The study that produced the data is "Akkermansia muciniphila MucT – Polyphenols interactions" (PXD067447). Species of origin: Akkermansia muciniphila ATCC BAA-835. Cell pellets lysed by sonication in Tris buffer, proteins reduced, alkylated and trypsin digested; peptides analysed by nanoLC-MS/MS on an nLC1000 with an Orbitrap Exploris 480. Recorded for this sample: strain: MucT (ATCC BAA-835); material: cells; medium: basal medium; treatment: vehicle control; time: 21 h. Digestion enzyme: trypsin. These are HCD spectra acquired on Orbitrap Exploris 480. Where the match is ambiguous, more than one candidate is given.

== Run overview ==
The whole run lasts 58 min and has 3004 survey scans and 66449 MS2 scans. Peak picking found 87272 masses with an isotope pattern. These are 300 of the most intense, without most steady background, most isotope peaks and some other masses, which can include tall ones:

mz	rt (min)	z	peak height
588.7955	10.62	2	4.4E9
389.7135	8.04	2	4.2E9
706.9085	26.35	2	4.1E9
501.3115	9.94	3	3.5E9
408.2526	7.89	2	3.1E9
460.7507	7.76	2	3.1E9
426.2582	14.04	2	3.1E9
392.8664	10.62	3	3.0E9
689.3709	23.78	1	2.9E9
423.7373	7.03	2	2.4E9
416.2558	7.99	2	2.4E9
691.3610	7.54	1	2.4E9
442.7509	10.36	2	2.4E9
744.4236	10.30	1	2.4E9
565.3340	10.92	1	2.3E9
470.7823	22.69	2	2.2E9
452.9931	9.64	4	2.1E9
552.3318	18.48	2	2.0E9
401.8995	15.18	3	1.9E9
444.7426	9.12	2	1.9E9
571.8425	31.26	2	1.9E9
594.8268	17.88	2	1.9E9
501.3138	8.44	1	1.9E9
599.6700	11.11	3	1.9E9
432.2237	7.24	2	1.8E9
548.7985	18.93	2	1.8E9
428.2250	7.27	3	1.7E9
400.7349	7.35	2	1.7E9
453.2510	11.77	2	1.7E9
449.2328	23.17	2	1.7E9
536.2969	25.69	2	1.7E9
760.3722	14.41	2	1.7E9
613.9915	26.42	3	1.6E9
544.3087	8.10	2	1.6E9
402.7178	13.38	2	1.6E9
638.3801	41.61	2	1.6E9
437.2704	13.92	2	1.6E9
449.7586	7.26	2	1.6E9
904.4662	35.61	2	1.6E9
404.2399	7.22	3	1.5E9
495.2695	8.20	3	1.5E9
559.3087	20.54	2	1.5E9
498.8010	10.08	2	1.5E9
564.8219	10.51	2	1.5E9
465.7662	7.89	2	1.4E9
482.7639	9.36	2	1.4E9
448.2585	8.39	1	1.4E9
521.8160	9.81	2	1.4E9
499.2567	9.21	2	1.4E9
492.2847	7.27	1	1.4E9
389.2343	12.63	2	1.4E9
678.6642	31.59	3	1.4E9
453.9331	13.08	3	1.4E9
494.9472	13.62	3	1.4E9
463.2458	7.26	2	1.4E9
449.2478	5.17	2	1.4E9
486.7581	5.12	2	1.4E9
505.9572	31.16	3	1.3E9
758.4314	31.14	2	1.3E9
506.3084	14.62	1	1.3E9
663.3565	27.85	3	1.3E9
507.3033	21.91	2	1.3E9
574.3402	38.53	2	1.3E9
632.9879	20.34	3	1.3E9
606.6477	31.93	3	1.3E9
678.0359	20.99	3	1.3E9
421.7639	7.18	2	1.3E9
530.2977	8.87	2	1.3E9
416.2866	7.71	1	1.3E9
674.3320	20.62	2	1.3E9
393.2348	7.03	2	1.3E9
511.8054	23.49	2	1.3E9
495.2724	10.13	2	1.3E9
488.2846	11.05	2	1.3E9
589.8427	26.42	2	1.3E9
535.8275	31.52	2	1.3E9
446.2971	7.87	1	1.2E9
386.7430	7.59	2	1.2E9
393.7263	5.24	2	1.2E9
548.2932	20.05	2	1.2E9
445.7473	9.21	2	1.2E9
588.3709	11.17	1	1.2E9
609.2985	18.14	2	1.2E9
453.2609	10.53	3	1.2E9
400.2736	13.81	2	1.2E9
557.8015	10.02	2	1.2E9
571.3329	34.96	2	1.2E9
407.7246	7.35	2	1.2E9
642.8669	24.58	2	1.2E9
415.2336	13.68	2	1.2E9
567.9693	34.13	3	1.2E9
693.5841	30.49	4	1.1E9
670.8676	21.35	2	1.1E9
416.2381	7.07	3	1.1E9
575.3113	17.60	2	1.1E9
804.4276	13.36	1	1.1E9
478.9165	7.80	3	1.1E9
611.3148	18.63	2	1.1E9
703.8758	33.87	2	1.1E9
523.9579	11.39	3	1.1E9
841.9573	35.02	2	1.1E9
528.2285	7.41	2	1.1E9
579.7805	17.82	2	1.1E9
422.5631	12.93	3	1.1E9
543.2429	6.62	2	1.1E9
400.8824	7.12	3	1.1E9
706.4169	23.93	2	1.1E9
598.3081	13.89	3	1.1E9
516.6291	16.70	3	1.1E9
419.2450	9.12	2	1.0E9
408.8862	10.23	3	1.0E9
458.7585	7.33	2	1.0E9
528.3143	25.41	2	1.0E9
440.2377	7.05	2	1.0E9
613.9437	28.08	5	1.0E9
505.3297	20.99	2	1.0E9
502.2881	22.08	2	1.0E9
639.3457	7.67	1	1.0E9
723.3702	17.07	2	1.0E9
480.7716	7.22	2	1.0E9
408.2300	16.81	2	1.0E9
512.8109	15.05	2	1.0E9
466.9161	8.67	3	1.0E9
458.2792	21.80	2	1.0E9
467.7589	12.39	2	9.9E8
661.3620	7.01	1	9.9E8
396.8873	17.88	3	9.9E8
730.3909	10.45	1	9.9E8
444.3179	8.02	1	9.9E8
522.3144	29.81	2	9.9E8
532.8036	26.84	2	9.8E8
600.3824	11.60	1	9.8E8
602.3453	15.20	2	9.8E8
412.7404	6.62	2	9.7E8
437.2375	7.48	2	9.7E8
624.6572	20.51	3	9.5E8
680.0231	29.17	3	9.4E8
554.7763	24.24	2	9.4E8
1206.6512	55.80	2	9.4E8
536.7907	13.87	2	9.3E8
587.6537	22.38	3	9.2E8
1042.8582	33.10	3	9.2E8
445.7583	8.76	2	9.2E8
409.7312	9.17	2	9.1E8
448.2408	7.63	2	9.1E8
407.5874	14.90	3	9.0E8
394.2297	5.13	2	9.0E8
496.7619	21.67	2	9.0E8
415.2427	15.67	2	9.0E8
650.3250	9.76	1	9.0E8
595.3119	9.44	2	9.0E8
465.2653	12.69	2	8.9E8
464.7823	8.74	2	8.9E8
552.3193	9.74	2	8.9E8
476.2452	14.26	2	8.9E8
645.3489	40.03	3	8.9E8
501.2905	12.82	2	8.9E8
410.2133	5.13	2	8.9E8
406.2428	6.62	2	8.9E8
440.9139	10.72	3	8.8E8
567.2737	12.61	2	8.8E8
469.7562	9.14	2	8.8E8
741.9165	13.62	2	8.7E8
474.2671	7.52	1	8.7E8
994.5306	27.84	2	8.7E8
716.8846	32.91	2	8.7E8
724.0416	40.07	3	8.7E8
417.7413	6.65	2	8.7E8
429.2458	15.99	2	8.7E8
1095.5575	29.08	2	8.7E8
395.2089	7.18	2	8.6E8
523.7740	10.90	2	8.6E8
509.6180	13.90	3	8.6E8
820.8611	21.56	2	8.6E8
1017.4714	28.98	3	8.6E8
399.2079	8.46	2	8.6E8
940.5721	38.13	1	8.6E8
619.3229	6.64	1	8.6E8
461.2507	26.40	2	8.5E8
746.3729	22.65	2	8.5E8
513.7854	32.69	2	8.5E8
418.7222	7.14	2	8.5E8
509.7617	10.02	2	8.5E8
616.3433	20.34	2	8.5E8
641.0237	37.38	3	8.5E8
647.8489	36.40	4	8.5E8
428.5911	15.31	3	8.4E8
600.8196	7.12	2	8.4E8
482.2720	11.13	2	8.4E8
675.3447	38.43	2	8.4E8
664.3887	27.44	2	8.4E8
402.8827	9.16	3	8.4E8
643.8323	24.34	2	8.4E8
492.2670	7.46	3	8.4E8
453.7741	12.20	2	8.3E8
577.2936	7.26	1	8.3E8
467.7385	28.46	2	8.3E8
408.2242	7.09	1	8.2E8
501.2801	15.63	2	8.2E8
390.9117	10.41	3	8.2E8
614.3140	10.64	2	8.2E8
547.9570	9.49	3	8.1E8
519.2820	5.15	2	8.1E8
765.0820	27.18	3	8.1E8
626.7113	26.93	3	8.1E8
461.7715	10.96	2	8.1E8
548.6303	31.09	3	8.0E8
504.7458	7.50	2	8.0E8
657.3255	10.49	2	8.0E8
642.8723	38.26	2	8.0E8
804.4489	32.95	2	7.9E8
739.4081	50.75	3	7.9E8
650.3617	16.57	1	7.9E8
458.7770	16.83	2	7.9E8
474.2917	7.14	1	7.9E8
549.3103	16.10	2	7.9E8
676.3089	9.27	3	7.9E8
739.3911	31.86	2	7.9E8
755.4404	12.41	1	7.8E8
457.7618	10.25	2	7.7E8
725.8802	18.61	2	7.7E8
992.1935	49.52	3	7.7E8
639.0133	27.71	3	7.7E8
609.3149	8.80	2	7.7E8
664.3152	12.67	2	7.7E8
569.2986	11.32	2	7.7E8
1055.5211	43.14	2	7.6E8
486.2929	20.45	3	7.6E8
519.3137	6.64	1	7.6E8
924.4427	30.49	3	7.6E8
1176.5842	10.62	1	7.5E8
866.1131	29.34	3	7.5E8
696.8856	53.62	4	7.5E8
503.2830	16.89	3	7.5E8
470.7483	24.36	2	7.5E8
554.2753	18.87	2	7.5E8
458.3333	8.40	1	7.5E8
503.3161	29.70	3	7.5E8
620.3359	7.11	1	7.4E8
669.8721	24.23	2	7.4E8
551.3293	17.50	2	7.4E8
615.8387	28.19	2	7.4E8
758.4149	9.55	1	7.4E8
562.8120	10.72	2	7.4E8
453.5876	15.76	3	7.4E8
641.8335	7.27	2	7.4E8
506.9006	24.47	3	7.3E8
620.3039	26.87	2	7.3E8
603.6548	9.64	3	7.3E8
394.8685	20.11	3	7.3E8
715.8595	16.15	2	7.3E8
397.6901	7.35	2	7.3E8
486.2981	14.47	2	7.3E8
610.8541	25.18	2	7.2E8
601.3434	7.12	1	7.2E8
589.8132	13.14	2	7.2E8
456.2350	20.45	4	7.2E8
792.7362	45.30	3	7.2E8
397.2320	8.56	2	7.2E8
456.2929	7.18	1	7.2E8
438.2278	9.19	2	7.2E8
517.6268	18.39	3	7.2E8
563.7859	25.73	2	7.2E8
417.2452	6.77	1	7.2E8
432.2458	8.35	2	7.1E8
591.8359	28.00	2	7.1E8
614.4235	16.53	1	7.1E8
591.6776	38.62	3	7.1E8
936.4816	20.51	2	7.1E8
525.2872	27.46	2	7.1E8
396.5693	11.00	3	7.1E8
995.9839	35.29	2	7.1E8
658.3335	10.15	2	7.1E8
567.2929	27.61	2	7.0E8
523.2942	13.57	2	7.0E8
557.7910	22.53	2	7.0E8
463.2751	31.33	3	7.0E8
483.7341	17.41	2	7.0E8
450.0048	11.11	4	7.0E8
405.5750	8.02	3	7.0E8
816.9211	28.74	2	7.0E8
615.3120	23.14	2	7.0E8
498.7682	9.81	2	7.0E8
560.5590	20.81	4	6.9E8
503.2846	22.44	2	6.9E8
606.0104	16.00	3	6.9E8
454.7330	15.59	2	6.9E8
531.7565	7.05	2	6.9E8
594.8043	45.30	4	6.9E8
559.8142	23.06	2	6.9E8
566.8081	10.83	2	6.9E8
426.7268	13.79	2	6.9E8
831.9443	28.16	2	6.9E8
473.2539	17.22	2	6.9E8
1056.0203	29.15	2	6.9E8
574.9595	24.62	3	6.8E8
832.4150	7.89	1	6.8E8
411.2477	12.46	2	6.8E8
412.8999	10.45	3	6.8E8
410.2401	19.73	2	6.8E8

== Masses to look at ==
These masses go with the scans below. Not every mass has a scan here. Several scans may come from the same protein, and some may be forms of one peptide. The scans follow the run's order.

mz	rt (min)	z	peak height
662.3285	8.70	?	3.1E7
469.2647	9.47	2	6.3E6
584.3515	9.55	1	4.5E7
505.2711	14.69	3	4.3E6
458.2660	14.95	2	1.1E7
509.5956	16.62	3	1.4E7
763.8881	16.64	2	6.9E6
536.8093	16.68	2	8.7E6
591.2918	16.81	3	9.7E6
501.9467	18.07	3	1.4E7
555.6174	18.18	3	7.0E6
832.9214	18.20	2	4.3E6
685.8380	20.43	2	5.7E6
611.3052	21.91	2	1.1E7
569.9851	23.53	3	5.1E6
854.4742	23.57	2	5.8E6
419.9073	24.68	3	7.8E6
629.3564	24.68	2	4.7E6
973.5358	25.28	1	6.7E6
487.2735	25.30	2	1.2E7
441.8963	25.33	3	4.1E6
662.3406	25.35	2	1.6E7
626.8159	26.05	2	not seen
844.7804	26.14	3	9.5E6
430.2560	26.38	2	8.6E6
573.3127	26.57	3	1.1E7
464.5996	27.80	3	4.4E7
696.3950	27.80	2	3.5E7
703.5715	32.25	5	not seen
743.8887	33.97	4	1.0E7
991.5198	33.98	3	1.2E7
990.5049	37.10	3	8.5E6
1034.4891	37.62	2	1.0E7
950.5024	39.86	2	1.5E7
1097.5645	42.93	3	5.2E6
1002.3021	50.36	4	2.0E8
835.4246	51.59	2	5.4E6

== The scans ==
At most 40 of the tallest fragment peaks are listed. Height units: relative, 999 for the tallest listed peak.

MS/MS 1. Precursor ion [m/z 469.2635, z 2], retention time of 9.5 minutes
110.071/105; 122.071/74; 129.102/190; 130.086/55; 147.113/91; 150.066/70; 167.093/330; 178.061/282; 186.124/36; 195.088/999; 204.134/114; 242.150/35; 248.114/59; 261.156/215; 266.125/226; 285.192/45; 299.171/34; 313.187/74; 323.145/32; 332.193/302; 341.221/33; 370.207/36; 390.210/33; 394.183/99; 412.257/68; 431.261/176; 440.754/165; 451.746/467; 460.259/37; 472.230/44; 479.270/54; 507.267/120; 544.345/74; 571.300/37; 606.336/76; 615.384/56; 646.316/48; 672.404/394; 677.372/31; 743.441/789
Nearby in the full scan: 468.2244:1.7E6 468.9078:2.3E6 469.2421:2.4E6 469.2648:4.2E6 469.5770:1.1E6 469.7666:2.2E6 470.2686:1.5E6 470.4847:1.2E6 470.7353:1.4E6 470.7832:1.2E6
Fragment ions: immonium H = 110.071 | y1-H2O = 129.102 | y1-NH3 = 130.086 | y1 = 147.113 | y2-H2O = 186.124 | y2 = 204.134 | precursor-H2O^2 = 460.259
Matches:
* HAK(ac)ANGLGK - weak, 40%
* another sequence or form - weak, 60%
From: 7-cyano-7-deazaguanine synthase (CXU22_04070, A0A2N8HFB3), if the peptide is right

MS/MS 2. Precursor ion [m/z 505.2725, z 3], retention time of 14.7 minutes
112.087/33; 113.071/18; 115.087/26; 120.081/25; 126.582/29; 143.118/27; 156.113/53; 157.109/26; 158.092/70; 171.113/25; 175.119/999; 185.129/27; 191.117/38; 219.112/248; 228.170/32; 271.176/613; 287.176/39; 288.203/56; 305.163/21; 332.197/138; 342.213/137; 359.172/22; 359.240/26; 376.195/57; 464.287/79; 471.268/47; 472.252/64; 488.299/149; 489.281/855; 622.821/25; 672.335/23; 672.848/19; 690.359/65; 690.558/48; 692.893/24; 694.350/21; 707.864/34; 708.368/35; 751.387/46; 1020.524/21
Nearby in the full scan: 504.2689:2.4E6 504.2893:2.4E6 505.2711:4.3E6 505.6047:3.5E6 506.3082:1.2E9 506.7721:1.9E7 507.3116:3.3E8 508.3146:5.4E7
Fragment ions: immonium R-NH3 = 112.087 | a2 = 143.118 | b2 = 171.113 | y11^2 = 622.821 | y13^2 = 707.864 | y13^2 isotope = 708.368 | y9 = 1020.524
Matches:
* VAVSHTMSLRPGMK - strong, 90%
From: Efflux transporter, RND family, MFP subunit (Amuc_0889, B2UQI7)

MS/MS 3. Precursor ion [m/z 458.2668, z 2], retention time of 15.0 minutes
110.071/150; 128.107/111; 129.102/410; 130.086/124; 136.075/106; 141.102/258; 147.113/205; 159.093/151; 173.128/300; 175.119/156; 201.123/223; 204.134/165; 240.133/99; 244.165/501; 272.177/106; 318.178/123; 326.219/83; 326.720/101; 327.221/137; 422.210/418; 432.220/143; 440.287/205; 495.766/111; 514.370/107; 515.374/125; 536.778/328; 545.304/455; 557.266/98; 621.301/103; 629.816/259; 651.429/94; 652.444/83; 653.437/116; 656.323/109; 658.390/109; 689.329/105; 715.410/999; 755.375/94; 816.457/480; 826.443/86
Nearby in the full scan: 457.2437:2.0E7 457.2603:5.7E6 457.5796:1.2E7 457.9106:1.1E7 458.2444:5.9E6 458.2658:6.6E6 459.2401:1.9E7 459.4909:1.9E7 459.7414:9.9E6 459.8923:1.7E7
Fragment ions: a2 = 173.128 | y1 = 175.119 | b2 = 201.123 | b3-H2O = 240.133 | y3 = 432.220 | y4 = 545.304 | y5 = 658.390 | y6 = 715.410 | y7 = 816.457
Matches:
* VTGIIQER - very strong, 99%
From: Efflux transporter, RND family, MFP subunit (Amuc_0889, B2UQI7)

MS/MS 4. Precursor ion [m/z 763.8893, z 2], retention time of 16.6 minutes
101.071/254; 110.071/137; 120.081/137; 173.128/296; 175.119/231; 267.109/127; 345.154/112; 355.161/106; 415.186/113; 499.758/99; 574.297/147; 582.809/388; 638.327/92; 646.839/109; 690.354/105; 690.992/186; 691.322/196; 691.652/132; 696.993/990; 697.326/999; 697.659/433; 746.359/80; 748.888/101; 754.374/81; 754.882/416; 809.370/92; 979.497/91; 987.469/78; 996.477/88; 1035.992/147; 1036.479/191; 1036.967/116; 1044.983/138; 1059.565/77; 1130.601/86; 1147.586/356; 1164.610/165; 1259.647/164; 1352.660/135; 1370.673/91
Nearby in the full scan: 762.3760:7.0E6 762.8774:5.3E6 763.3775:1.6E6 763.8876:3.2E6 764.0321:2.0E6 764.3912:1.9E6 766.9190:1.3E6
Fragment ions: immonium Q = 101.071 | immonium F = 120.081 | y1 = 175.119 | b3-H2O = 345.154 | y10-NH3^2 = 574.297 | y10^2 = 582.809 | y11-NH3^2 = 638.327 | y11^2 = 646.839 | y12^2 = 690.354 | precursor-H2O^2 = 754.882 | y8-NH3 = 979.497 | y10-NH3 = 1147.586 | y10 = 1164.610 | b12 = 1352.660
Matches:
* FSQPASQYSSLRR - strong, 90%
From: Efflux transporter, RND family, MFP subunit (Amuc_0889, B2UQI7)

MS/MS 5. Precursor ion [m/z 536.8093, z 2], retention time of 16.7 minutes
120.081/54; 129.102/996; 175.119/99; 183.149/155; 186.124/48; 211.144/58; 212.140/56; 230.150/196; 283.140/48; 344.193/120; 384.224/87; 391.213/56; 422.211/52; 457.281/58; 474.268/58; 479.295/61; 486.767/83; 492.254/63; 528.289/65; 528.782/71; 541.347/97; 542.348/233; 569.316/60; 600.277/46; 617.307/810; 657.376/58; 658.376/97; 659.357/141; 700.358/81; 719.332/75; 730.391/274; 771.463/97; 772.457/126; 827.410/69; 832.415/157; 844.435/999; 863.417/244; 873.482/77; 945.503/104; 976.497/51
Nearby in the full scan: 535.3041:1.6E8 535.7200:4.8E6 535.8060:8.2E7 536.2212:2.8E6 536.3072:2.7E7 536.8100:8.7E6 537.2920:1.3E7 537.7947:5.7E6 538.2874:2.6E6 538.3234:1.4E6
Fragment ions: none
Matches: no peptide assigned

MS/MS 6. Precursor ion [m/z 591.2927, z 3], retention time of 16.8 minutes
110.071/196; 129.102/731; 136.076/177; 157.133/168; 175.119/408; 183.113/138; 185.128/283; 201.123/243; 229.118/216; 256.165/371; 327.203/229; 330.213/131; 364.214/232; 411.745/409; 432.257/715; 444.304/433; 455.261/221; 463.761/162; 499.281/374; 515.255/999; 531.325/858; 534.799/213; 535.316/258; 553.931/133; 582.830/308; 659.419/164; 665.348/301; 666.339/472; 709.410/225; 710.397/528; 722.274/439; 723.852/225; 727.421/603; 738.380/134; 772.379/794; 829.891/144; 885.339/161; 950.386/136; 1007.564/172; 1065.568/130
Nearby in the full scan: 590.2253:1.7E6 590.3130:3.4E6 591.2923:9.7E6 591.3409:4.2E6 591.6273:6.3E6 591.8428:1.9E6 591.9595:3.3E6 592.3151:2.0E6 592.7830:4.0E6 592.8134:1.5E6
Fragment ions: immonium H = 110.071 | immonium Y = 136.076 | y1 = 175.119 | a2 = 201.123 | b2 = 229.118 | y6^2 = 330.213 | y7^2 = 411.745 | y4 = 432.257 | y13^3 = 515.255 | y5 = 531.325 | y6 = 659.419 | y11^2 = 666.339 | internal PDHEQD = 722.274 | y12^2 = 723.852 | y13^2 = 772.379 | y14^2 = 829.891 | b8 = 950.386 | y9 = 1065.568
Matches:
* LDPDHEQDYKVGLSR - very strong, 99%
From: Periplasmic solute binding protein (Amuc_0053, B2ULB0)

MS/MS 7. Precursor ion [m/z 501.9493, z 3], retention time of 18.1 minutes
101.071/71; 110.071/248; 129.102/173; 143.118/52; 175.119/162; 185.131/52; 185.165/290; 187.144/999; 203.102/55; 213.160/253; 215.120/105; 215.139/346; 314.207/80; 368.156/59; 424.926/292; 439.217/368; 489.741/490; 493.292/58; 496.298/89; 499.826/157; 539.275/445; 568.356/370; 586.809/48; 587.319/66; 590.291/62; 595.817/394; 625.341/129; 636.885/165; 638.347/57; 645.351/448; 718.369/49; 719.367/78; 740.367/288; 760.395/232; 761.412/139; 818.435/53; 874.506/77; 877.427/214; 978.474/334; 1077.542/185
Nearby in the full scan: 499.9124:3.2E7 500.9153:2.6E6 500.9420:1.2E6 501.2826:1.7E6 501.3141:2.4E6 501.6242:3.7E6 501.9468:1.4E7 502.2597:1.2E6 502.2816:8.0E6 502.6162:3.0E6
Fragment ions: immonium H = 110.071 | y1 = 175.119 | internal LV-CO = 185.165 | a2 = 187.144 | internal LV = 213.160 | b2 = 215.139 | b3 = 314.207 | y7^2 = 439.217 | y8^2 = 489.741 | y4 = 496.298 | y9^2 = 539.275 | y10-H2O^2 = 586.809 | y10^2 = 595.817 | y5 = 625.341 | y11^2 = 645.351 | y6 = 740.367 | y7 = 877.427 | y8 = 978.474 | y9 = 1077.542
Matches:
* TLVIVTHDEHLAR - very strong, 99%
From: ABC transporter related (Amuc_0403, B2UNC9)

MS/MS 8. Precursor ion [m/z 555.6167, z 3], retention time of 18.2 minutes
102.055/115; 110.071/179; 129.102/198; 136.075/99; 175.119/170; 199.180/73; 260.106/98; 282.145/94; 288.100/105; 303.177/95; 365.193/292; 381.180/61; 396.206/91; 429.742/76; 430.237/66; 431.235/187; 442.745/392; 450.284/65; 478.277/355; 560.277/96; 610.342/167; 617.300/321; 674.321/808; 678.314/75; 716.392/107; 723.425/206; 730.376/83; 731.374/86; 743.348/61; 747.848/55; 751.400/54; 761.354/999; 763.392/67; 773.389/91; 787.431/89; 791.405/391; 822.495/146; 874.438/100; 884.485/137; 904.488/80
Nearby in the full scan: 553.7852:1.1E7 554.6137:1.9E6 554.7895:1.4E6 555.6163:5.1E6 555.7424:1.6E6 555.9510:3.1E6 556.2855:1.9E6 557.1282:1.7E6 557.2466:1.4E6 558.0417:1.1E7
Fragment ions: immonium E = 102.055 | immonium H = 110.071 | y1 = 175.119 | y2 = 303.177 | b3 = 365.193 | y7^2 = 381.180 | b7^2 = 396.206 | y3 = 431.235 | a4 = 450.284 | b4 = 478.277 | y4 = 560.277 | y5 = 617.300 | y6 = 674.321 | y7-H2O = 743.348 | y7 = 761.354 | b7-H2O = 773.389 | b7 = 791.405 | y8 = 874.438 | b8 = 904.488
Matches:
* LNHLPSELSGGEQQR - very strong, 99%
From: ABC transporter related (Amuc_0403, B2UNC9)

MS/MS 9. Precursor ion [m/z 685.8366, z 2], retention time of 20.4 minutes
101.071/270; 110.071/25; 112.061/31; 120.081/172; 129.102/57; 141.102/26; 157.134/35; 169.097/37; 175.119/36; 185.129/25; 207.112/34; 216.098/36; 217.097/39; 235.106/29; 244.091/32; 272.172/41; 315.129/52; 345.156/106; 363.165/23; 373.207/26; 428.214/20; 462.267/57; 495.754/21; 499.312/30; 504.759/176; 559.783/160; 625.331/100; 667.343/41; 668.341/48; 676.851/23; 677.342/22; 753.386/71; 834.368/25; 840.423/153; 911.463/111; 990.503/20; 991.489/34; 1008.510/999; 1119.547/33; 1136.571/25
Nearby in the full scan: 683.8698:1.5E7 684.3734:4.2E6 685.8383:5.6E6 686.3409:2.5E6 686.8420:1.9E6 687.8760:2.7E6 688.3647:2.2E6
Compared with scan 4, this peptide measures about 156.11 Da lighter. Shared peaks include that scan's y1. Moved by the same mass, divided by the ion's charge: scan 4's y10 to 1008.510 (y9 here), y10^2 to 504.759 (y9^2 here).
Fragment ions: immonium Q = 101.071 | immonium F = 120.081 | internal PA-CO = 141.102 | internal PA = 169.097 | y1 = 175.119 | a2 = 207.112 | internal SQ = 216.098 | b2-H2O = 217.097 | b2 = 235.106 | b3-H2O = 345.156 | b3 = 363.165 | y4 = 462.267 | y9-H2O^2 = 495.754 | y9^2 = 504.759 | y10-H2O^2 = 559.783 | y5 = 625.331 | y6 = 753.386 | y7 = 840.423 | y8 = 911.463 | y9-H2O = 990.503 | y9-NH3 = 991.489 | y9 = 1008.510 | y10-NH3 = 1119.547 | y10 = 1136.571
Matches:
* FSQPASQYSSLR - very strong, 99%
From: Efflux transporter, RND family, MFP subunit (Amuc_0889, B2UQI7)

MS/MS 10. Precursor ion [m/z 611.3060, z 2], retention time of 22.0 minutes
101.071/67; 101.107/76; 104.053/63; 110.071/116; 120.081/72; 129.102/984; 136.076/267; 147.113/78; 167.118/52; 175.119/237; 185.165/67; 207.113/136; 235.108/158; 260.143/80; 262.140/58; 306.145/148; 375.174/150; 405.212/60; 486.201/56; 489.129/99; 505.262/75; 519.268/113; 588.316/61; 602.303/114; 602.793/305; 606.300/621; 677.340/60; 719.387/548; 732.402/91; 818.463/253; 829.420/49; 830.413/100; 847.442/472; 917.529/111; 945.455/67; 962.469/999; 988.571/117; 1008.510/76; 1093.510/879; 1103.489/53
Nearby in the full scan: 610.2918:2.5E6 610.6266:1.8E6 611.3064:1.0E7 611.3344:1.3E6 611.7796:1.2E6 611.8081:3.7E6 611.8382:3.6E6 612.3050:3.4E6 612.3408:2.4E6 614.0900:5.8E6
Fragment ions: immonium Q = 101.071 | a1 = 101.107 | immonium M = 104.053 | y1 = 175.119 | b2 = 260.143 | b3 = 375.174 | b4-NH3 = 486.201 | y4 = 519.268 | precursor-H2O^2 = 602.303 | precursor-NH3^2 = 602.793 | y5 = 606.300 | y6 = 719.387 | y7-NH3 = 830.413 | y7 = 847.442 | y8 = 962.469 | y9 = 1093.510
Matches:
* KMDQLSSWAR - very strong, 99%
From: Periplasmic solute binding protein (Amuc_0053, B2ULB0)
Likely co-fragmented peptide: AYAVVITGETAK (2+, m/z 611.84): y1 = 147.113 | b2 = 235.108 | b3 = 306.145 | b4 = 405.212 | y5 = 505.262 | y8 = 818.463 | y9 = 917.529 | y10 = 988.571

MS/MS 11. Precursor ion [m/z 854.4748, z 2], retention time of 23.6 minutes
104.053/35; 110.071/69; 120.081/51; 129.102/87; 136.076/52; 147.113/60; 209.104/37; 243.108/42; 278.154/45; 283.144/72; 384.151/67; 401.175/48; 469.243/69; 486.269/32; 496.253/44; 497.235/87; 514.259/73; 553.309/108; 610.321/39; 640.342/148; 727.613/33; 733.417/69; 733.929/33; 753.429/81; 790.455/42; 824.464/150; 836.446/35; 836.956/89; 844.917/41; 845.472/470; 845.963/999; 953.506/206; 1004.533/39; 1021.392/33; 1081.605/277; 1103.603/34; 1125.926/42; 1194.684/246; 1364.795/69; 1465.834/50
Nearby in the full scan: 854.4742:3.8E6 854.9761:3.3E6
Fragment ions: b2 = 243.108 | b4-NH3 = 384.151 | b4 = 401.175 | a5 = 486.269 | b5-H2O = 496.253 | b5-NH3 = 497.235 | b5 = 514.259 | y5 = 553.309 | b6-NH3 = 610.321 | y6 = 640.342 | y14^2 = 733.417 | y7 = 753.429 | y15^2 = 790.455 | y8 = 824.464 | precursor-H2O^2 = 845.472 | precursor-NH3^2 = 845.963 | y9 = 953.506 | y10 = 1081.605 | y11 = 1194.684 | y13 = 1364.795 | y14 = 1465.834
Matches:
* QNTGIIKEALSPSPRP - very strong, 99%
From: Periplasmic solute binding protein (Amuc_0053, B2ULB0)

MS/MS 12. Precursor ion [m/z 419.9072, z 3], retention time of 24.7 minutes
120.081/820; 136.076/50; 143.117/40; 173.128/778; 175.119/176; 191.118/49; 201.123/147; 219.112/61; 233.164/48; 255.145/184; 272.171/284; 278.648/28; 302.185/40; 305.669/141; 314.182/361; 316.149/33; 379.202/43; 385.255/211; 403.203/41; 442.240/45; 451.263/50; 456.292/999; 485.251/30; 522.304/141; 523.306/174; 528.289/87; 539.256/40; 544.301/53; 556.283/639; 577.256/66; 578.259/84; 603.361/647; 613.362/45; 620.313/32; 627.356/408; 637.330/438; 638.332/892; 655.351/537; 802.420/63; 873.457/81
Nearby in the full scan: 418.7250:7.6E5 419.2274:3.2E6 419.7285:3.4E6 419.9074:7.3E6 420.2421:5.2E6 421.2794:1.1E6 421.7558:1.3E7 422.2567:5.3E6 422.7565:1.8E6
Fragment ions: immonium F = 120.081 | a2 = 143.117 | y1 = 175.119 | internal FA-CO = 191.118 | internal FA = 219.112 | y2-NH3 = 255.145 | y2 = 272.171 | b5^2 = 278.648 | y5^2 = 302.185 | y3 = 385.255 | b4 = 442.240 | y4 = 456.292 | a5 = 528.289 | b5-NH3 = 539.256 | y9^2 = 544.301 | b5 = 556.283 | y5 = 603.361 | a6 = 627.356 | b6 = 655.351 | b7 = 802.420 | b8 = 873.457
Matches:
* AVRDNVFAIPR - very strong, 99%
From: Efflux transporter, RND family, MFP subunit (Amuc_0889, B2UQI7)
Likely co-fragmented peptide: SLDAYLR (2+, m/z 419.23): b2 = 201.123 | b3 = 316.149 | y3 = 451.263 | y4 = 522.304 | y5 = 637.330

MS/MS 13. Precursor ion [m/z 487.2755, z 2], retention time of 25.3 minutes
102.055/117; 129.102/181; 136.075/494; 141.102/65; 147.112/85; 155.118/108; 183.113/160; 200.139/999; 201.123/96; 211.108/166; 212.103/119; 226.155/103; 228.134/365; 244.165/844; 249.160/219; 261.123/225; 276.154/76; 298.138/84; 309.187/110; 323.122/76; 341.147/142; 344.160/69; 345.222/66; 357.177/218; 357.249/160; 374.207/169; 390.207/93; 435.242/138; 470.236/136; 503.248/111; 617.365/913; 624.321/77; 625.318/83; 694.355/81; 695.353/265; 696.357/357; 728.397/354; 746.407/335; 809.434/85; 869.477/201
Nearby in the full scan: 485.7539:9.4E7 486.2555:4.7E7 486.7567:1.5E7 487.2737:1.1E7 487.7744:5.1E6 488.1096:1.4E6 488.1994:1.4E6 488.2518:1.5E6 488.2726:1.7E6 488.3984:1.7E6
Fragment ions: immonium E = 102.055 | y1-H2O = 129.102 | immonium Y = 136.075 | y1 = 147.112 | a2 = 200.139 | b2-NH3 = 211.108 | y2-H2O = 226.155 | b2 = 228.134 | y2 = 244.165 | internal PY = 261.123 | y5^2 = 309.187 | b3 = 357.177 | y3 = 357.249 | internal PYL = 374.207 | internal LEPY = 503.248 | y5 = 617.365 | y6-H2O = 728.397 | y6 = 746.407
Matches:
* NLEPYLPK - strong, 90%
From: Periplasmic solute binding protein (Amuc_0053, B2ULB0)

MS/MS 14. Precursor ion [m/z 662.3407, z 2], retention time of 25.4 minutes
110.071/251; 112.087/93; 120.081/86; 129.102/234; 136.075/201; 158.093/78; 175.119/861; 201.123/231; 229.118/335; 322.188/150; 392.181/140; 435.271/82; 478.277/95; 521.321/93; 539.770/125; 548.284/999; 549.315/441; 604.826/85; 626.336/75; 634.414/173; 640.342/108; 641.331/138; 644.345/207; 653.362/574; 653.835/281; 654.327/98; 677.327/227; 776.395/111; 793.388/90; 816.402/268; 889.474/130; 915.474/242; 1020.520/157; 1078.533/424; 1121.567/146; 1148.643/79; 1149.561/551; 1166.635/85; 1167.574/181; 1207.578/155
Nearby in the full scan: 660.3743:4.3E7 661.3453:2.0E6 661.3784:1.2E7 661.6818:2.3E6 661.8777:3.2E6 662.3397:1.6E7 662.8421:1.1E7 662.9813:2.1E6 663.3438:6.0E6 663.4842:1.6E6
Fragment ions: immonium R-NH3 = 112.087 | immonium Y = 136.075 | y1-NH3 = 158.093 | y1 = 175.119 | a2 = 201.123 | b2 = 229.118 | b3 = 392.181 | y8-NH3^2 = 539.770 | y4 = 548.284 | y5 = 677.327 | b6 = 776.395 | y6-NH3 = 816.402 | b7 = 889.474 | y7-NH3 = 915.474 | b8 = 1020.520 | y8-NH3 = 1078.533 | a9 = 1121.567 | b9 = 1149.561 | y9-NH3 = 1207.578
Matches:
* VEYVRELMER - very strong, 99%
From: ABC transporter related (Amuc_0403, B2UNC9)

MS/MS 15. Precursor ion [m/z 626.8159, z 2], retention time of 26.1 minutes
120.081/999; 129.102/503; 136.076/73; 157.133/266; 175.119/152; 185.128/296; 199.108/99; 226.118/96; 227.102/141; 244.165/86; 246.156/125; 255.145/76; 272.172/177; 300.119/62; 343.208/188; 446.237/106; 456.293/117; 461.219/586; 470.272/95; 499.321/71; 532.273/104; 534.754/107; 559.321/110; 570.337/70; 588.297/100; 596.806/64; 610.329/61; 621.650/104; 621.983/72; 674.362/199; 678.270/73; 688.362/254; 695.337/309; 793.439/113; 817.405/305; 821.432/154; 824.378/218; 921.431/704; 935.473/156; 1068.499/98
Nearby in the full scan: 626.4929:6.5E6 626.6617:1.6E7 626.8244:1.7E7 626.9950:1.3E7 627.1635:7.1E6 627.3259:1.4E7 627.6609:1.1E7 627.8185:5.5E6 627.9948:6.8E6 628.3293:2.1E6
Fragment ions: immonium F = 120.081 | y1-H2O = 129.102 | immonium Y = 136.076 | a2 = 157.133 | b2 = 185.128 | internal PE-CO = 199.108 | internal PE = 227.102 | y2 = 244.165 | y8^2 = 461.219 | y5 = 532.273 | y9^2 = 534.754 | internal PEYSSN = 678.270 | y6 = 695.337 | y7 = 824.378 | y8 = 921.431 | y9 = 1068.499
Matches:
* ALFPEYSSNPK - very strong, 99%
From: Periplasmic solute binding protein (Amuc_0053, B2ULB0)

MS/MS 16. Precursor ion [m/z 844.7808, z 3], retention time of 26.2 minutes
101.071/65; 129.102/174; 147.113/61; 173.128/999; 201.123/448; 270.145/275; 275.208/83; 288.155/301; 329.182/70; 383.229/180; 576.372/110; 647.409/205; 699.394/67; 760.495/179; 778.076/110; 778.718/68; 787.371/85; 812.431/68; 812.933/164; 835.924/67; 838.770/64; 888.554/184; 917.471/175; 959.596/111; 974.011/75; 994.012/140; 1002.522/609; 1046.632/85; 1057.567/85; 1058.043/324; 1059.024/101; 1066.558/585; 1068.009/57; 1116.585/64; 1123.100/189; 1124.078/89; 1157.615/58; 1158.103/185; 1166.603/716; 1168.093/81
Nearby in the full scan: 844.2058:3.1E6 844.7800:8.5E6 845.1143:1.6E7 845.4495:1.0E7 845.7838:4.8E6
Fragment ions: immonium Q = 101.071 | y1-H2O = 129.102 | y1 = 147.113 | a2 = 173.128 | b2 = 201.123 | b3-H2O = 270.145 | y2 = 275.208 | b3 = 288.155 | internal SIQ = 329.182 | b4-H2O = 383.229 | y5 = 576.372 | y6 = 647.409 | y7 = 760.495 | y22^3 = 778.076 | b15^2 = 787.371 | precursor-H2O^3 = 838.770 | y8 = 888.554 | y17^2 = 917.471 | y9 = 959.596 | y18^2 = 974.011 | y19-NH3^2 = 994.012 | y19^2 = 1002.522 | y10 = 1046.632 | y20-NH3^2 = 1058.043 | y20^2 = 1066.558 | y21^2 = 1123.100 | y22-H2O^2 = 1157.615 | y22-NH3^2 = 1158.103 | y22^2 = 1166.603
Matches:
* SISIQGISREDEGNSAQLASTLKK - very strong, 99%
From: Periplasmic solute binding protein (Amuc_0053, B2ULB0)

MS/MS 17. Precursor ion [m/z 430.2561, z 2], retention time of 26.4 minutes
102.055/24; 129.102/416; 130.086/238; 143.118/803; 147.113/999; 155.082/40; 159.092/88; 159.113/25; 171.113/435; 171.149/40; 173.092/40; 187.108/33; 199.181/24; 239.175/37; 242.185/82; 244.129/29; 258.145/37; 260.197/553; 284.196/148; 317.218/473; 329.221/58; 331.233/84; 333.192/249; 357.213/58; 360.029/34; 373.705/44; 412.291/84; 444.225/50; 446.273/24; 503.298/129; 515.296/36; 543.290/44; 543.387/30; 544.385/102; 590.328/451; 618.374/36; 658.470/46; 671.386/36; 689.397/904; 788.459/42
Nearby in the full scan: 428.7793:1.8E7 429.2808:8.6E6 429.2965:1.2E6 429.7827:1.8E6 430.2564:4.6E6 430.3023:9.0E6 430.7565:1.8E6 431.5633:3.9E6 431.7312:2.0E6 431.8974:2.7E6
Fragment ions: y1-H2O = 129.102 | y1-NH3 = 130.086 | a2 = 143.118 | y1 = 147.113 | immonium W = 159.092 | internal VS-CO = 159.113 | b2 = 171.113 | internal VS = 187.108 | a3 = 242.185 | internal VSG = 244.129 | internal SGL = 258.145 | a4 = 329.221 | y2 = 333.192 | b4 = 357.213 | internal SGLW = 444.225 | y3 = 446.273 | y4 = 503.298 | y5 = 590.328 | y6-H2O = 671.386 | y6 = 689.397 | y7 = 788.459
Matches:
* AVVSGLWK - very strong, 99%
From: Efflux transporter, RND family, MFP subunit (Amuc_0889, B2UQI7)

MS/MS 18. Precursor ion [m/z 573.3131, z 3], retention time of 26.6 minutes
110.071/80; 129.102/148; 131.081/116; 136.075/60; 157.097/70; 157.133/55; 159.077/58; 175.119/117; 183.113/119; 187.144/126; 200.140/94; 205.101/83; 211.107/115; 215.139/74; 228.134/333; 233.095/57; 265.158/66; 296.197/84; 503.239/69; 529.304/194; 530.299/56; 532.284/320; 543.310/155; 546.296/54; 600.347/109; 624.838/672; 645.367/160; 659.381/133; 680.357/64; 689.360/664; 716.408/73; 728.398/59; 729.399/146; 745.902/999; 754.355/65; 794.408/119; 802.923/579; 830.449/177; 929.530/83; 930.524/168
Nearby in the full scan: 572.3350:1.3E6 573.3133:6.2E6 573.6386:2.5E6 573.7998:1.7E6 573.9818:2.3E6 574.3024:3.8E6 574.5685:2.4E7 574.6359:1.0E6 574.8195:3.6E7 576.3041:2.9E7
Fragment ions: immonium Y = 136.075 | y1 = 175.119 | a2 = 200.140 | b2-NH3 = 211.107 | b2 = 228.134 | y5^2 = 265.158 | y5 = 529.304 | y10^2 = 543.310 | y6 = 600.347 | y11^2 = 624.838 | y12-H2O^2 = 680.357 | y12^2 = 689.360 | y13^2 = 745.902 | y14-NH3^2 = 794.408 | y14^2 = 802.923
Matches:
* LNLEYTRVEAPISGR - very strong, 99%
From: Efflux transporter, RND family, MFP subunit (Amuc_0889, B2UQI7)

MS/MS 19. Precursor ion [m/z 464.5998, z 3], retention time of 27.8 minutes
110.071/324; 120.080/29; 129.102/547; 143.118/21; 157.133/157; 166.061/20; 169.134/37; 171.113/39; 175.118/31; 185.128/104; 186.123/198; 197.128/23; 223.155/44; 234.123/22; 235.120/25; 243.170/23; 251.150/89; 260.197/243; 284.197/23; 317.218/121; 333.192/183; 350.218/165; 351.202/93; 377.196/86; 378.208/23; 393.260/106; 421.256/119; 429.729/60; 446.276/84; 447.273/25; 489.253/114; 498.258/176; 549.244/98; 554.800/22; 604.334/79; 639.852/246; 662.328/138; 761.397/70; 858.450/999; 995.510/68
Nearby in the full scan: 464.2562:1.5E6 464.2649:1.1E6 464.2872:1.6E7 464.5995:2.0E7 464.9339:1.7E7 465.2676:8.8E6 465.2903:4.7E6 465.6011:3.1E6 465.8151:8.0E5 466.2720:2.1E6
Fragment ions: immonium H = 110.071 | internal AV-CO = 143.118 | a2 = 157.133 | internal PV-CO = 169.134 | internal AV = 171.113 | y1 = 175.118 | b2 = 185.128 | internal PV = 197.128 | internal LH-CO = 223.155 | internal HP = 235.120 | internal LH = 251.150 | b3 = 284.197 | internal VLH = 350.218 | y3 = 377.196 | internal AVLH = 421.256 | y8^2 = 429.729 | internal VLHP = 447.273 | y9-H2O^2 = 489.253 | y9^2 = 498.258 | y5 = 549.244 | y10^2 = 554.800 | y11^2 = 604.334 | y12^2 = 639.852 | y6 = 662.328 | y7 = 761.397 | y8 = 858.450 | y9 = 995.510
Matches:
* IAVLHPVLGDMAR - very strong, 99%
From: Periplasmic solute binding protein (Amuc_0053, B2ULB0)

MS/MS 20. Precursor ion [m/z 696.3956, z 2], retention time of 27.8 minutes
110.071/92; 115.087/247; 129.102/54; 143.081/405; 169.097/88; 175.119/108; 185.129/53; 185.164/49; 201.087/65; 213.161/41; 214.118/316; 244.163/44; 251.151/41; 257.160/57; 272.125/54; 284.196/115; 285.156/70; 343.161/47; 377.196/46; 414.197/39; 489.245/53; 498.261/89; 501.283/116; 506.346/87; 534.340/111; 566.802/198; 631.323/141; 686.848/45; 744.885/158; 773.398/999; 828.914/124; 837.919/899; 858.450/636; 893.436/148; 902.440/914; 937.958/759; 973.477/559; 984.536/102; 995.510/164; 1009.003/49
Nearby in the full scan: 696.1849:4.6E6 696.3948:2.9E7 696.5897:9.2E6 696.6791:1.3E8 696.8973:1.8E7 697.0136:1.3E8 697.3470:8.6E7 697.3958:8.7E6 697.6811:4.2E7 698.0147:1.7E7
The same neutral mass as scan 19, in a different charge state and at about the same time. Recurring here: scan 19's b2, b3, y1, y3, y8, y9 and y9^2.
Fragment ions: immonium H = 110.071 | y1 = 175.119 | b2 = 185.129 | b3 = 284.196 | y3 = 377.196 | y9^2 = 498.261 | a5 = 506.346 | b5 = 534.340 | y8 = 858.450 | y9 = 995.510
Matches:
* IAVLHPVLGDMAR - very strong, 99%
From: Periplasmic solute binding protein (Amuc_0053, B2ULB0)

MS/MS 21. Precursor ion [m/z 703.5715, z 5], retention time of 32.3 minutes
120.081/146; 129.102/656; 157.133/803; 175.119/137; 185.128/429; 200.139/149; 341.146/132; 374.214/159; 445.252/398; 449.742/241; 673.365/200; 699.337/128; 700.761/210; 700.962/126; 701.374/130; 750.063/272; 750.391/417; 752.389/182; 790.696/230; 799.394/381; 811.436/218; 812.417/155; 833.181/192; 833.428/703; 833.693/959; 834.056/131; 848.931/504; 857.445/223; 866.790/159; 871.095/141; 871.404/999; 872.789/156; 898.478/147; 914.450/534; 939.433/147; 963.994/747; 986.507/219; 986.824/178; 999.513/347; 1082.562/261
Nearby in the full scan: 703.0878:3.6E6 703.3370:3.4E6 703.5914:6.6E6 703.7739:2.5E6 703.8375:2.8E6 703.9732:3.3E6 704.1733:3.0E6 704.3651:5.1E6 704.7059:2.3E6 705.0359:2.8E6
Fragment ions: immonium F = 120.081 | a2 = 157.133 | y1 = 175.119 | b2 = 185.128 | internal PQD = 341.146 | y4 = 374.214 | y5 = 445.252 | y9^2 = 449.742 | y7 = 673.365 | b23^3 = 811.436 | b25^3 = 872.789 | y9 = 898.478 | y11 = 1082.562
Matches:
* AIGGSRVQVADLLRPNGNLHSFEPSPQDIAAAGR - weak, 60%
* another sequence or form - weak, 40%
From: Periplasmic solute binding protein (Amuc_0053, B2ULB0), if the peptide is right

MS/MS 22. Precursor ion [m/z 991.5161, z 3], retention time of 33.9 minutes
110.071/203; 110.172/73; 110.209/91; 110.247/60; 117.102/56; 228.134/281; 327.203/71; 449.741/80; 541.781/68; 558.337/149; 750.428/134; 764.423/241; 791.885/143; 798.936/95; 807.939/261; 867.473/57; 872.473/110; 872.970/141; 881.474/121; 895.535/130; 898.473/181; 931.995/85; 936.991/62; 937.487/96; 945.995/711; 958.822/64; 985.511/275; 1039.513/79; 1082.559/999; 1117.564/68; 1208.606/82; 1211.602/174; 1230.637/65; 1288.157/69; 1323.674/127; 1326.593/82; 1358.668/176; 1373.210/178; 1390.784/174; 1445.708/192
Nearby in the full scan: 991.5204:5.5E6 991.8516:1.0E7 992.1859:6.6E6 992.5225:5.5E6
Fragment ions: immonium H = 110.071 | b2 = 228.134 | b3 = 327.203 | y9^2 = 449.741 | y11^2 = 541.781 | y6 = 558.337 | b14^2 = 764.423 | y15^2 = 791.885 | b15-H2O^2 = 798.936 | b15^2 = 807.939 | b16-H2O^2 = 872.473 | b16-NH3^2 = 872.970 | b16^2 = 881.474 | b8 = 895.535 | y9 = 898.473 | b17-H2O^2 = 936.991 | b17-NH3^2 = 937.487 | b17^2 = 945.995 | y10 = 985.511 | y20^2 = 1039.513 | y11 = 1082.559 | y21^2 = 1117.564 | y12 = 1211.602 | y23^2 = 1230.637 | y24^2 = 1288.157 | y25^2 = 1323.674 | y13 = 1358.668 | y26^2 = 1373.210 | b13 = 1390.784 | y14 = 1445.708
Matches:
* VQVADLLRPNGNLHSFEPSPQDIAAAGR - very strong, 99%
From: Periplasmic solute binding protein (Amuc_0053, B2ULB0)

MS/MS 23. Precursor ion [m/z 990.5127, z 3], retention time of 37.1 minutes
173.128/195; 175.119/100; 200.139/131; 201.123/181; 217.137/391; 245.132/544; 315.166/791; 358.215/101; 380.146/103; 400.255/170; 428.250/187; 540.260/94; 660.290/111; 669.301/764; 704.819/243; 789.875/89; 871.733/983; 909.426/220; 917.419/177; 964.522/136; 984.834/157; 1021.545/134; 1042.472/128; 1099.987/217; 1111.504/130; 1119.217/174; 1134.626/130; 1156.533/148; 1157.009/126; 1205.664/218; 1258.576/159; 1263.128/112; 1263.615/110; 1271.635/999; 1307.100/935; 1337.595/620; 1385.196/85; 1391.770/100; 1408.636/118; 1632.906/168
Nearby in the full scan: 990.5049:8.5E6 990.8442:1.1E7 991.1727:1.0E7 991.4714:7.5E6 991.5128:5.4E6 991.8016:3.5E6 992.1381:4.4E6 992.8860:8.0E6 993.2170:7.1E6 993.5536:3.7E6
Fragment ions: a2 = 173.128 | y1 = 175.119 | b2 = 201.123 | b3 = 315.166 | a4 = 400.255 | b4 = 428.250 | y4 = 540.260 | y11-H2O^2 = 660.290 | y5 = 669.301 | y12^2 = 704.819 | y14^2 = 789.875 | y7 = 917.419 | precursor-NH3^3 = 984.834 | y9 = 1111.504 | y23^2 = 1271.635 | y11 = 1337.595 | y25^2 = 1385.196 | b13 = 1391.770 | y12 = 1408.636 | b16 = 1632.906
Matches:
* SLNIPVARPINTDGLAPEGHTFESMFR - strong, 90%
From: Periplasmic solute binding protein (Amuc_0053, B2ULB0)

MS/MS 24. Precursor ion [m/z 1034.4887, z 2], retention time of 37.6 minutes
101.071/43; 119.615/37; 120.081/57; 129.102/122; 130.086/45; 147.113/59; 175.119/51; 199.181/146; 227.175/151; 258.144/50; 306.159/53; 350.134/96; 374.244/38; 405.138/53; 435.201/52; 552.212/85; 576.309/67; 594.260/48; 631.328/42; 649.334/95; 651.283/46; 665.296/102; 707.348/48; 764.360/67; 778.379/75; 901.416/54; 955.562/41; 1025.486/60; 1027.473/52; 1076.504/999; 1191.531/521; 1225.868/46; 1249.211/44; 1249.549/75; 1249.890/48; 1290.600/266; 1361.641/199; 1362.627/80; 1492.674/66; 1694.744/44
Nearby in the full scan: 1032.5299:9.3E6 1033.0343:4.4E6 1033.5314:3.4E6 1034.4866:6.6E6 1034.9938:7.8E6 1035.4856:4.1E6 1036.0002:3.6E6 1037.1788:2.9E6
Fragment ions: immonium F = 120.081 | y1 = 175.119 | a2 = 199.181 | b2 = 227.175 | y2 = 306.159 | internal FSD = 350.134 | b3 = 374.244 | y3 = 435.201 | y5-H2O = 631.328 | y5 = 649.334 | b6 = 707.348 | y6 = 764.360 | b7 = 778.379 | precursor-H2O^2 = 1025.486 | y9 = 1076.504 | y10 = 1191.531 | y11 = 1290.600 | y12 = 1361.641 | y13 = 1492.674 | y15 = 1694.744
Matches:
* IIFSDMAVDPNTDTIEMR - very strong, 99%
From: Efflux transporter, RND family, MFP subunit (Amuc_0889, B2UQI7)

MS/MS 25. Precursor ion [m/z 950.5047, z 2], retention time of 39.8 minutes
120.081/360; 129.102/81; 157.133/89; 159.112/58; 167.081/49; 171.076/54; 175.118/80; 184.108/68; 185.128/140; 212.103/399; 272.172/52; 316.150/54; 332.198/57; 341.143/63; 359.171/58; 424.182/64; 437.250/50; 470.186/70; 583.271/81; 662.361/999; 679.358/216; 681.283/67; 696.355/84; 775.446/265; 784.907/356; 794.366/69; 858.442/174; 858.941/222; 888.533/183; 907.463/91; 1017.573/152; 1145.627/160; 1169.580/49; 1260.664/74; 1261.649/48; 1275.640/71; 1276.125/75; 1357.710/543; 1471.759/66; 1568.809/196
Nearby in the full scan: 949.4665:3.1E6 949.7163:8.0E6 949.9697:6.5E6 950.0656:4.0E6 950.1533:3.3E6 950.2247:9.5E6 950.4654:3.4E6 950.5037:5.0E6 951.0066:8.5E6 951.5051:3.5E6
Fragment ions: immonium F = 120.081 | a2 = 157.133 | y1 = 175.118 | internal PN-CO = 184.108 | b2 = 185.128 | internal PN = 212.103 | b3 = 332.198 | internal PDQ = 341.143 | internal FPN = 359.171 | internal PNPD = 424.182 | y3 = 437.250 | internal PDQE = 470.186 | internal PDQEL = 583.271 | y6 = 662.361 | y12^2 = 679.358 | internal PNPDQE = 681.283 | internal PDQELL = 696.355 | y7 = 775.446 | y14^2 = 784.907 | y15^2 = 858.442 | y15^2 isotope = 858.941 | y8 = 888.533 | y9 = 1017.573 | y10 = 1145.627 | y11 = 1260.664 | y12 = 1357.710 | y13 = 1471.759 | y14 = 1568.809
Matches:
* ALFPNPDQELLPGAYVR - very strong, 99%
From: Efflux transporter, RND family, MFP subunit (Amuc_0889, B2UQI7)

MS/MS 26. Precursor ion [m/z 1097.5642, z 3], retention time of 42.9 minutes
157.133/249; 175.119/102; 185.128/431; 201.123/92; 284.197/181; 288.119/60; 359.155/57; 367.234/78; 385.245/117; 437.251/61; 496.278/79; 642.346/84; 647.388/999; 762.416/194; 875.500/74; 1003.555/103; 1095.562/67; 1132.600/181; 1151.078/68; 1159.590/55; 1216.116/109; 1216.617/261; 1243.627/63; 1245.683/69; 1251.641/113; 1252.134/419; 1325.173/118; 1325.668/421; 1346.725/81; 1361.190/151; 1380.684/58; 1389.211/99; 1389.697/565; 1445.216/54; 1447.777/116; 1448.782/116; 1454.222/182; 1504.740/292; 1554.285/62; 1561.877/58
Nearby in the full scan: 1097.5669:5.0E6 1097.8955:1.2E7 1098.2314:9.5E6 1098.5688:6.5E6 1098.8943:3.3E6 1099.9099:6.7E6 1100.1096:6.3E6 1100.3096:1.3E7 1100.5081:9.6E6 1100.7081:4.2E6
Fragment ions: a2 = 157.133 | y1 = 175.119 | b2 = 185.128 | internal VT = 201.123 | b3 = 284.197 | internal TEG = 288.119 | internal TEGA = 359.155 | b4-H2O = 367.234 | b4 = 385.245 | y3 = 437.251 | b5-H2O = 496.278 | b7 = 642.346 | y5 = 647.388 | y6 = 762.416 | y7 = 875.500 | y8 = 1003.555 | y9 = 1132.600 | y20^2 = 1216.116 | y20^2 isotope = 1216.617 | y10 = 1245.683 | y21^2 = 1251.641 | y22^2 = 1325.173 | y11 = 1346.725 | y24-NH3^2 = 1380.684 | y24^2 = 1389.211 | y25-NH3^2 = 1445.216 | y12 = 1447.777 | y12 isotope = 1448.782
Matches:
* ALVTEGAFANQNEFTHLTTIEQIDPIYVR - very strong, 99%
From: Efflux transporter, RND family, MFP subunit (Amuc_0889, B2UQI7)

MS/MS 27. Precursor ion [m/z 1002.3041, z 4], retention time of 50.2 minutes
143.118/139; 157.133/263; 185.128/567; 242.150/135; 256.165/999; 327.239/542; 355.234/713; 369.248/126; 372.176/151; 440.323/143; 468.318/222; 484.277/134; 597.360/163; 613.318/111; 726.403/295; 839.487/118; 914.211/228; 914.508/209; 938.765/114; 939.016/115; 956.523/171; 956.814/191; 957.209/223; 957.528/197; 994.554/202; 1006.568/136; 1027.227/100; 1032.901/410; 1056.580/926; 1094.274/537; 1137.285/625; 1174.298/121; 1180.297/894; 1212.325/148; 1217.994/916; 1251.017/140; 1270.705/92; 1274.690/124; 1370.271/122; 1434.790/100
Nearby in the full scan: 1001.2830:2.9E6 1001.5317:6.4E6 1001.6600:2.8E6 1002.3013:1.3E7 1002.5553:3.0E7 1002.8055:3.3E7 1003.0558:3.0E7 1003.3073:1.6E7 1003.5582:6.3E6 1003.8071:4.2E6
Fragment ions: none
Matches: no reliable match

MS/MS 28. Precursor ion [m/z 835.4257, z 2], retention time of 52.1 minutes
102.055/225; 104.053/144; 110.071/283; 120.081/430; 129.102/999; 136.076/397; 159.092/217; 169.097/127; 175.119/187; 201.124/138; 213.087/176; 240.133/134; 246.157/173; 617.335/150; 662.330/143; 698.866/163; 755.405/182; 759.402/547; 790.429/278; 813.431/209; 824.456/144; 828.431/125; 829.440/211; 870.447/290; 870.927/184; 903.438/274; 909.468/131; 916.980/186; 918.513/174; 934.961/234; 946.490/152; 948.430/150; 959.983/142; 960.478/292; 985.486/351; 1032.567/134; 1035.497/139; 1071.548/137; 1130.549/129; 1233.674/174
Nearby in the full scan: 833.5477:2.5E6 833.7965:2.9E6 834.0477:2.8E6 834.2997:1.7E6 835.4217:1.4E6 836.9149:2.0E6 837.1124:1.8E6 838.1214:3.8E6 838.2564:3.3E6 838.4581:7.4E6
Fragment ions: none
Matches: no peptide assigned

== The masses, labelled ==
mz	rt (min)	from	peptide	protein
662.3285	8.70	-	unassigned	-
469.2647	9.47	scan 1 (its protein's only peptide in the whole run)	HAK(ac)ANGLGK (only a guess)	7-cyano-7-deazaguanine synthase (A0A2N8HFB3), if the peptide is right (rests on one peptide)
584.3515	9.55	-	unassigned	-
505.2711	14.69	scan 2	VAVSHTMSLRPGMK	Efflux transporter, RND family, MFP subunit (B2UQI7)
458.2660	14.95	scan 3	VTGIIQER	Efflux transporter, RND family, MFP subunit (B2UQI7)
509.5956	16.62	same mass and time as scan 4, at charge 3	FSQPASQYSSLRR	Efflux transporter, RND family, MFP subunit (B2UQI7)
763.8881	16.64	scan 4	FSQPASQYSSLRR	Efflux transporter, RND family, MFP subunit (B2UQI7)
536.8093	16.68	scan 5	unassigned	-
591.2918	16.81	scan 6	LDPDHEQDYKVGLSR	Periplasmic solute binding protein (B2ULB0)
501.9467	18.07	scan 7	TLVIVTHDEHLAR	ABC transporter related (B2UNC9)
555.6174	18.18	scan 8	LNHLPSELSGGEQQR	ABC transporter related (B2UNC9)
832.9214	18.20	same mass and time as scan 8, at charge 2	LNHLPSELSGGEQQR	ABC transporter related (B2UNC9)
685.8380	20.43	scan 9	FSQPASQYSSLR	Efflux transporter, RND family, MFP subunit (B2UQI7)
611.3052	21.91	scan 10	KMDQLSSWAR	Periplasmic solute binding protein (B2ULB0)
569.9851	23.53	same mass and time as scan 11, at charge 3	QNTGIIKEALSPSPRP	Periplasmic solute binding protein (B2ULB0)
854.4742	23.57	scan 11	QNTGIIKEALSPSPRP	Periplasmic solute binding protein (B2ULB0)
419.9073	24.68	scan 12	AVRDNVFAIPR	Efflux transporter, RND family, MFP subunit (B2UQI7)
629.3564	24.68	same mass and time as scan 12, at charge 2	AVRDNVFAIPR	Efflux transporter, RND family, MFP subunit (B2UQI7)
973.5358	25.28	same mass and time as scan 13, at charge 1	NLEPYLPK	Periplasmic solute binding protein (B2ULB0)
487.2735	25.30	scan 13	NLEPYLPK	Periplasmic solute binding protein (B2ULB0)
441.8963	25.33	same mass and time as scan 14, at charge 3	VEYVRELMER	ABC transporter related (B2UNC9)
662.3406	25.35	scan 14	VEYVRELMER	ABC transporter related (B2UNC9)
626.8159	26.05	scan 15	ALFPEYSSNPK	Periplasmic solute binding protein (B2ULB0)
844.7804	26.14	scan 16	SISIQGISREDEGNSAQLASTLKK	Periplasmic solute binding protein (B2ULB0)
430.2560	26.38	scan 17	AVVSGLWK	Efflux transporter, RND family, MFP subunit (B2UQI7)
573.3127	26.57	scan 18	LNLEYTRVEAPISGR	Efflux transporter, RND family, MFP subunit (B2UQI7)
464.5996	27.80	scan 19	IAVLHPVLGDMAR	Periplasmic solute binding protein (B2ULB0)
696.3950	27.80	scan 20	IAVLHPVLGDMAR	Periplasmic solute binding protein (B2ULB0)
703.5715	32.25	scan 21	AIGGSRVQVADLLRPNGNLHSFEPSPQDIAAAGR (uncertain)	Periplasmic solute binding protein (B2ULB0), if the peptide is right
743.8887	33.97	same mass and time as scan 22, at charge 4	VQVADLLRPNGNLHSFEPSPQDIAAAGR	Periplasmic solute binding protein (B2ULB0)
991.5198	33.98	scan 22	VQVADLLRPNGNLHSFEPSPQDIAAAGR	Periplasmic solute binding protein (B2ULB0)
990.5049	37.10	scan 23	SLNIPVARPINTDGLAPEGHTFESMFR	Periplasmic solute binding protein (B2ULB0)
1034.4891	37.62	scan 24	IIFSDMAVDPNTDTIEMR	Efflux transporter, RND family, MFP subunit (B2UQI7)
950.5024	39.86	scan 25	ALFPNPDQELLPGAYVR	Efflux transporter, RND family, MFP subunit (B2UQI7)
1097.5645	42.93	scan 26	ALVTEGAFANQNEFTHLTTIEQIDPIYVR	Efflux transporter, RND family, MFP subunit (B2UQI7)
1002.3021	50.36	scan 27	unassigned	-
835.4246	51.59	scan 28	unassigned	-

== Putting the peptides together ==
- Scans 2, 3, 4, 9, 12, 17, 18, 24, 25 and 26: 10 peptides of Efflux transporter, RND family, MFP subunit (Amuc_0889, B2UQI7). These scans cover residues 70-77, 167-181, 185-234, 259-293, 299-309 and 357-370 of its 384 residues.
- Scans 6, 10, 11, 13, 15, 16, 19, 20, 22 and 23: 9 peptides of Periplasmic solute binding protein (Amuc_0053, B2ULB0). These scans cover residues 32-44, 51-78, 88-95, 164-178, 182-191, 222-245, 253-263 and 271-313 of its 313 residues. Scan 21 may belong here too.
- Scans 7, 8 and 14: 3 peptides of ABC transporter related (Amuc_0403, B2UNC9). These scans cover residues 116-125, 132-146 and 191-203 of its 217 residues.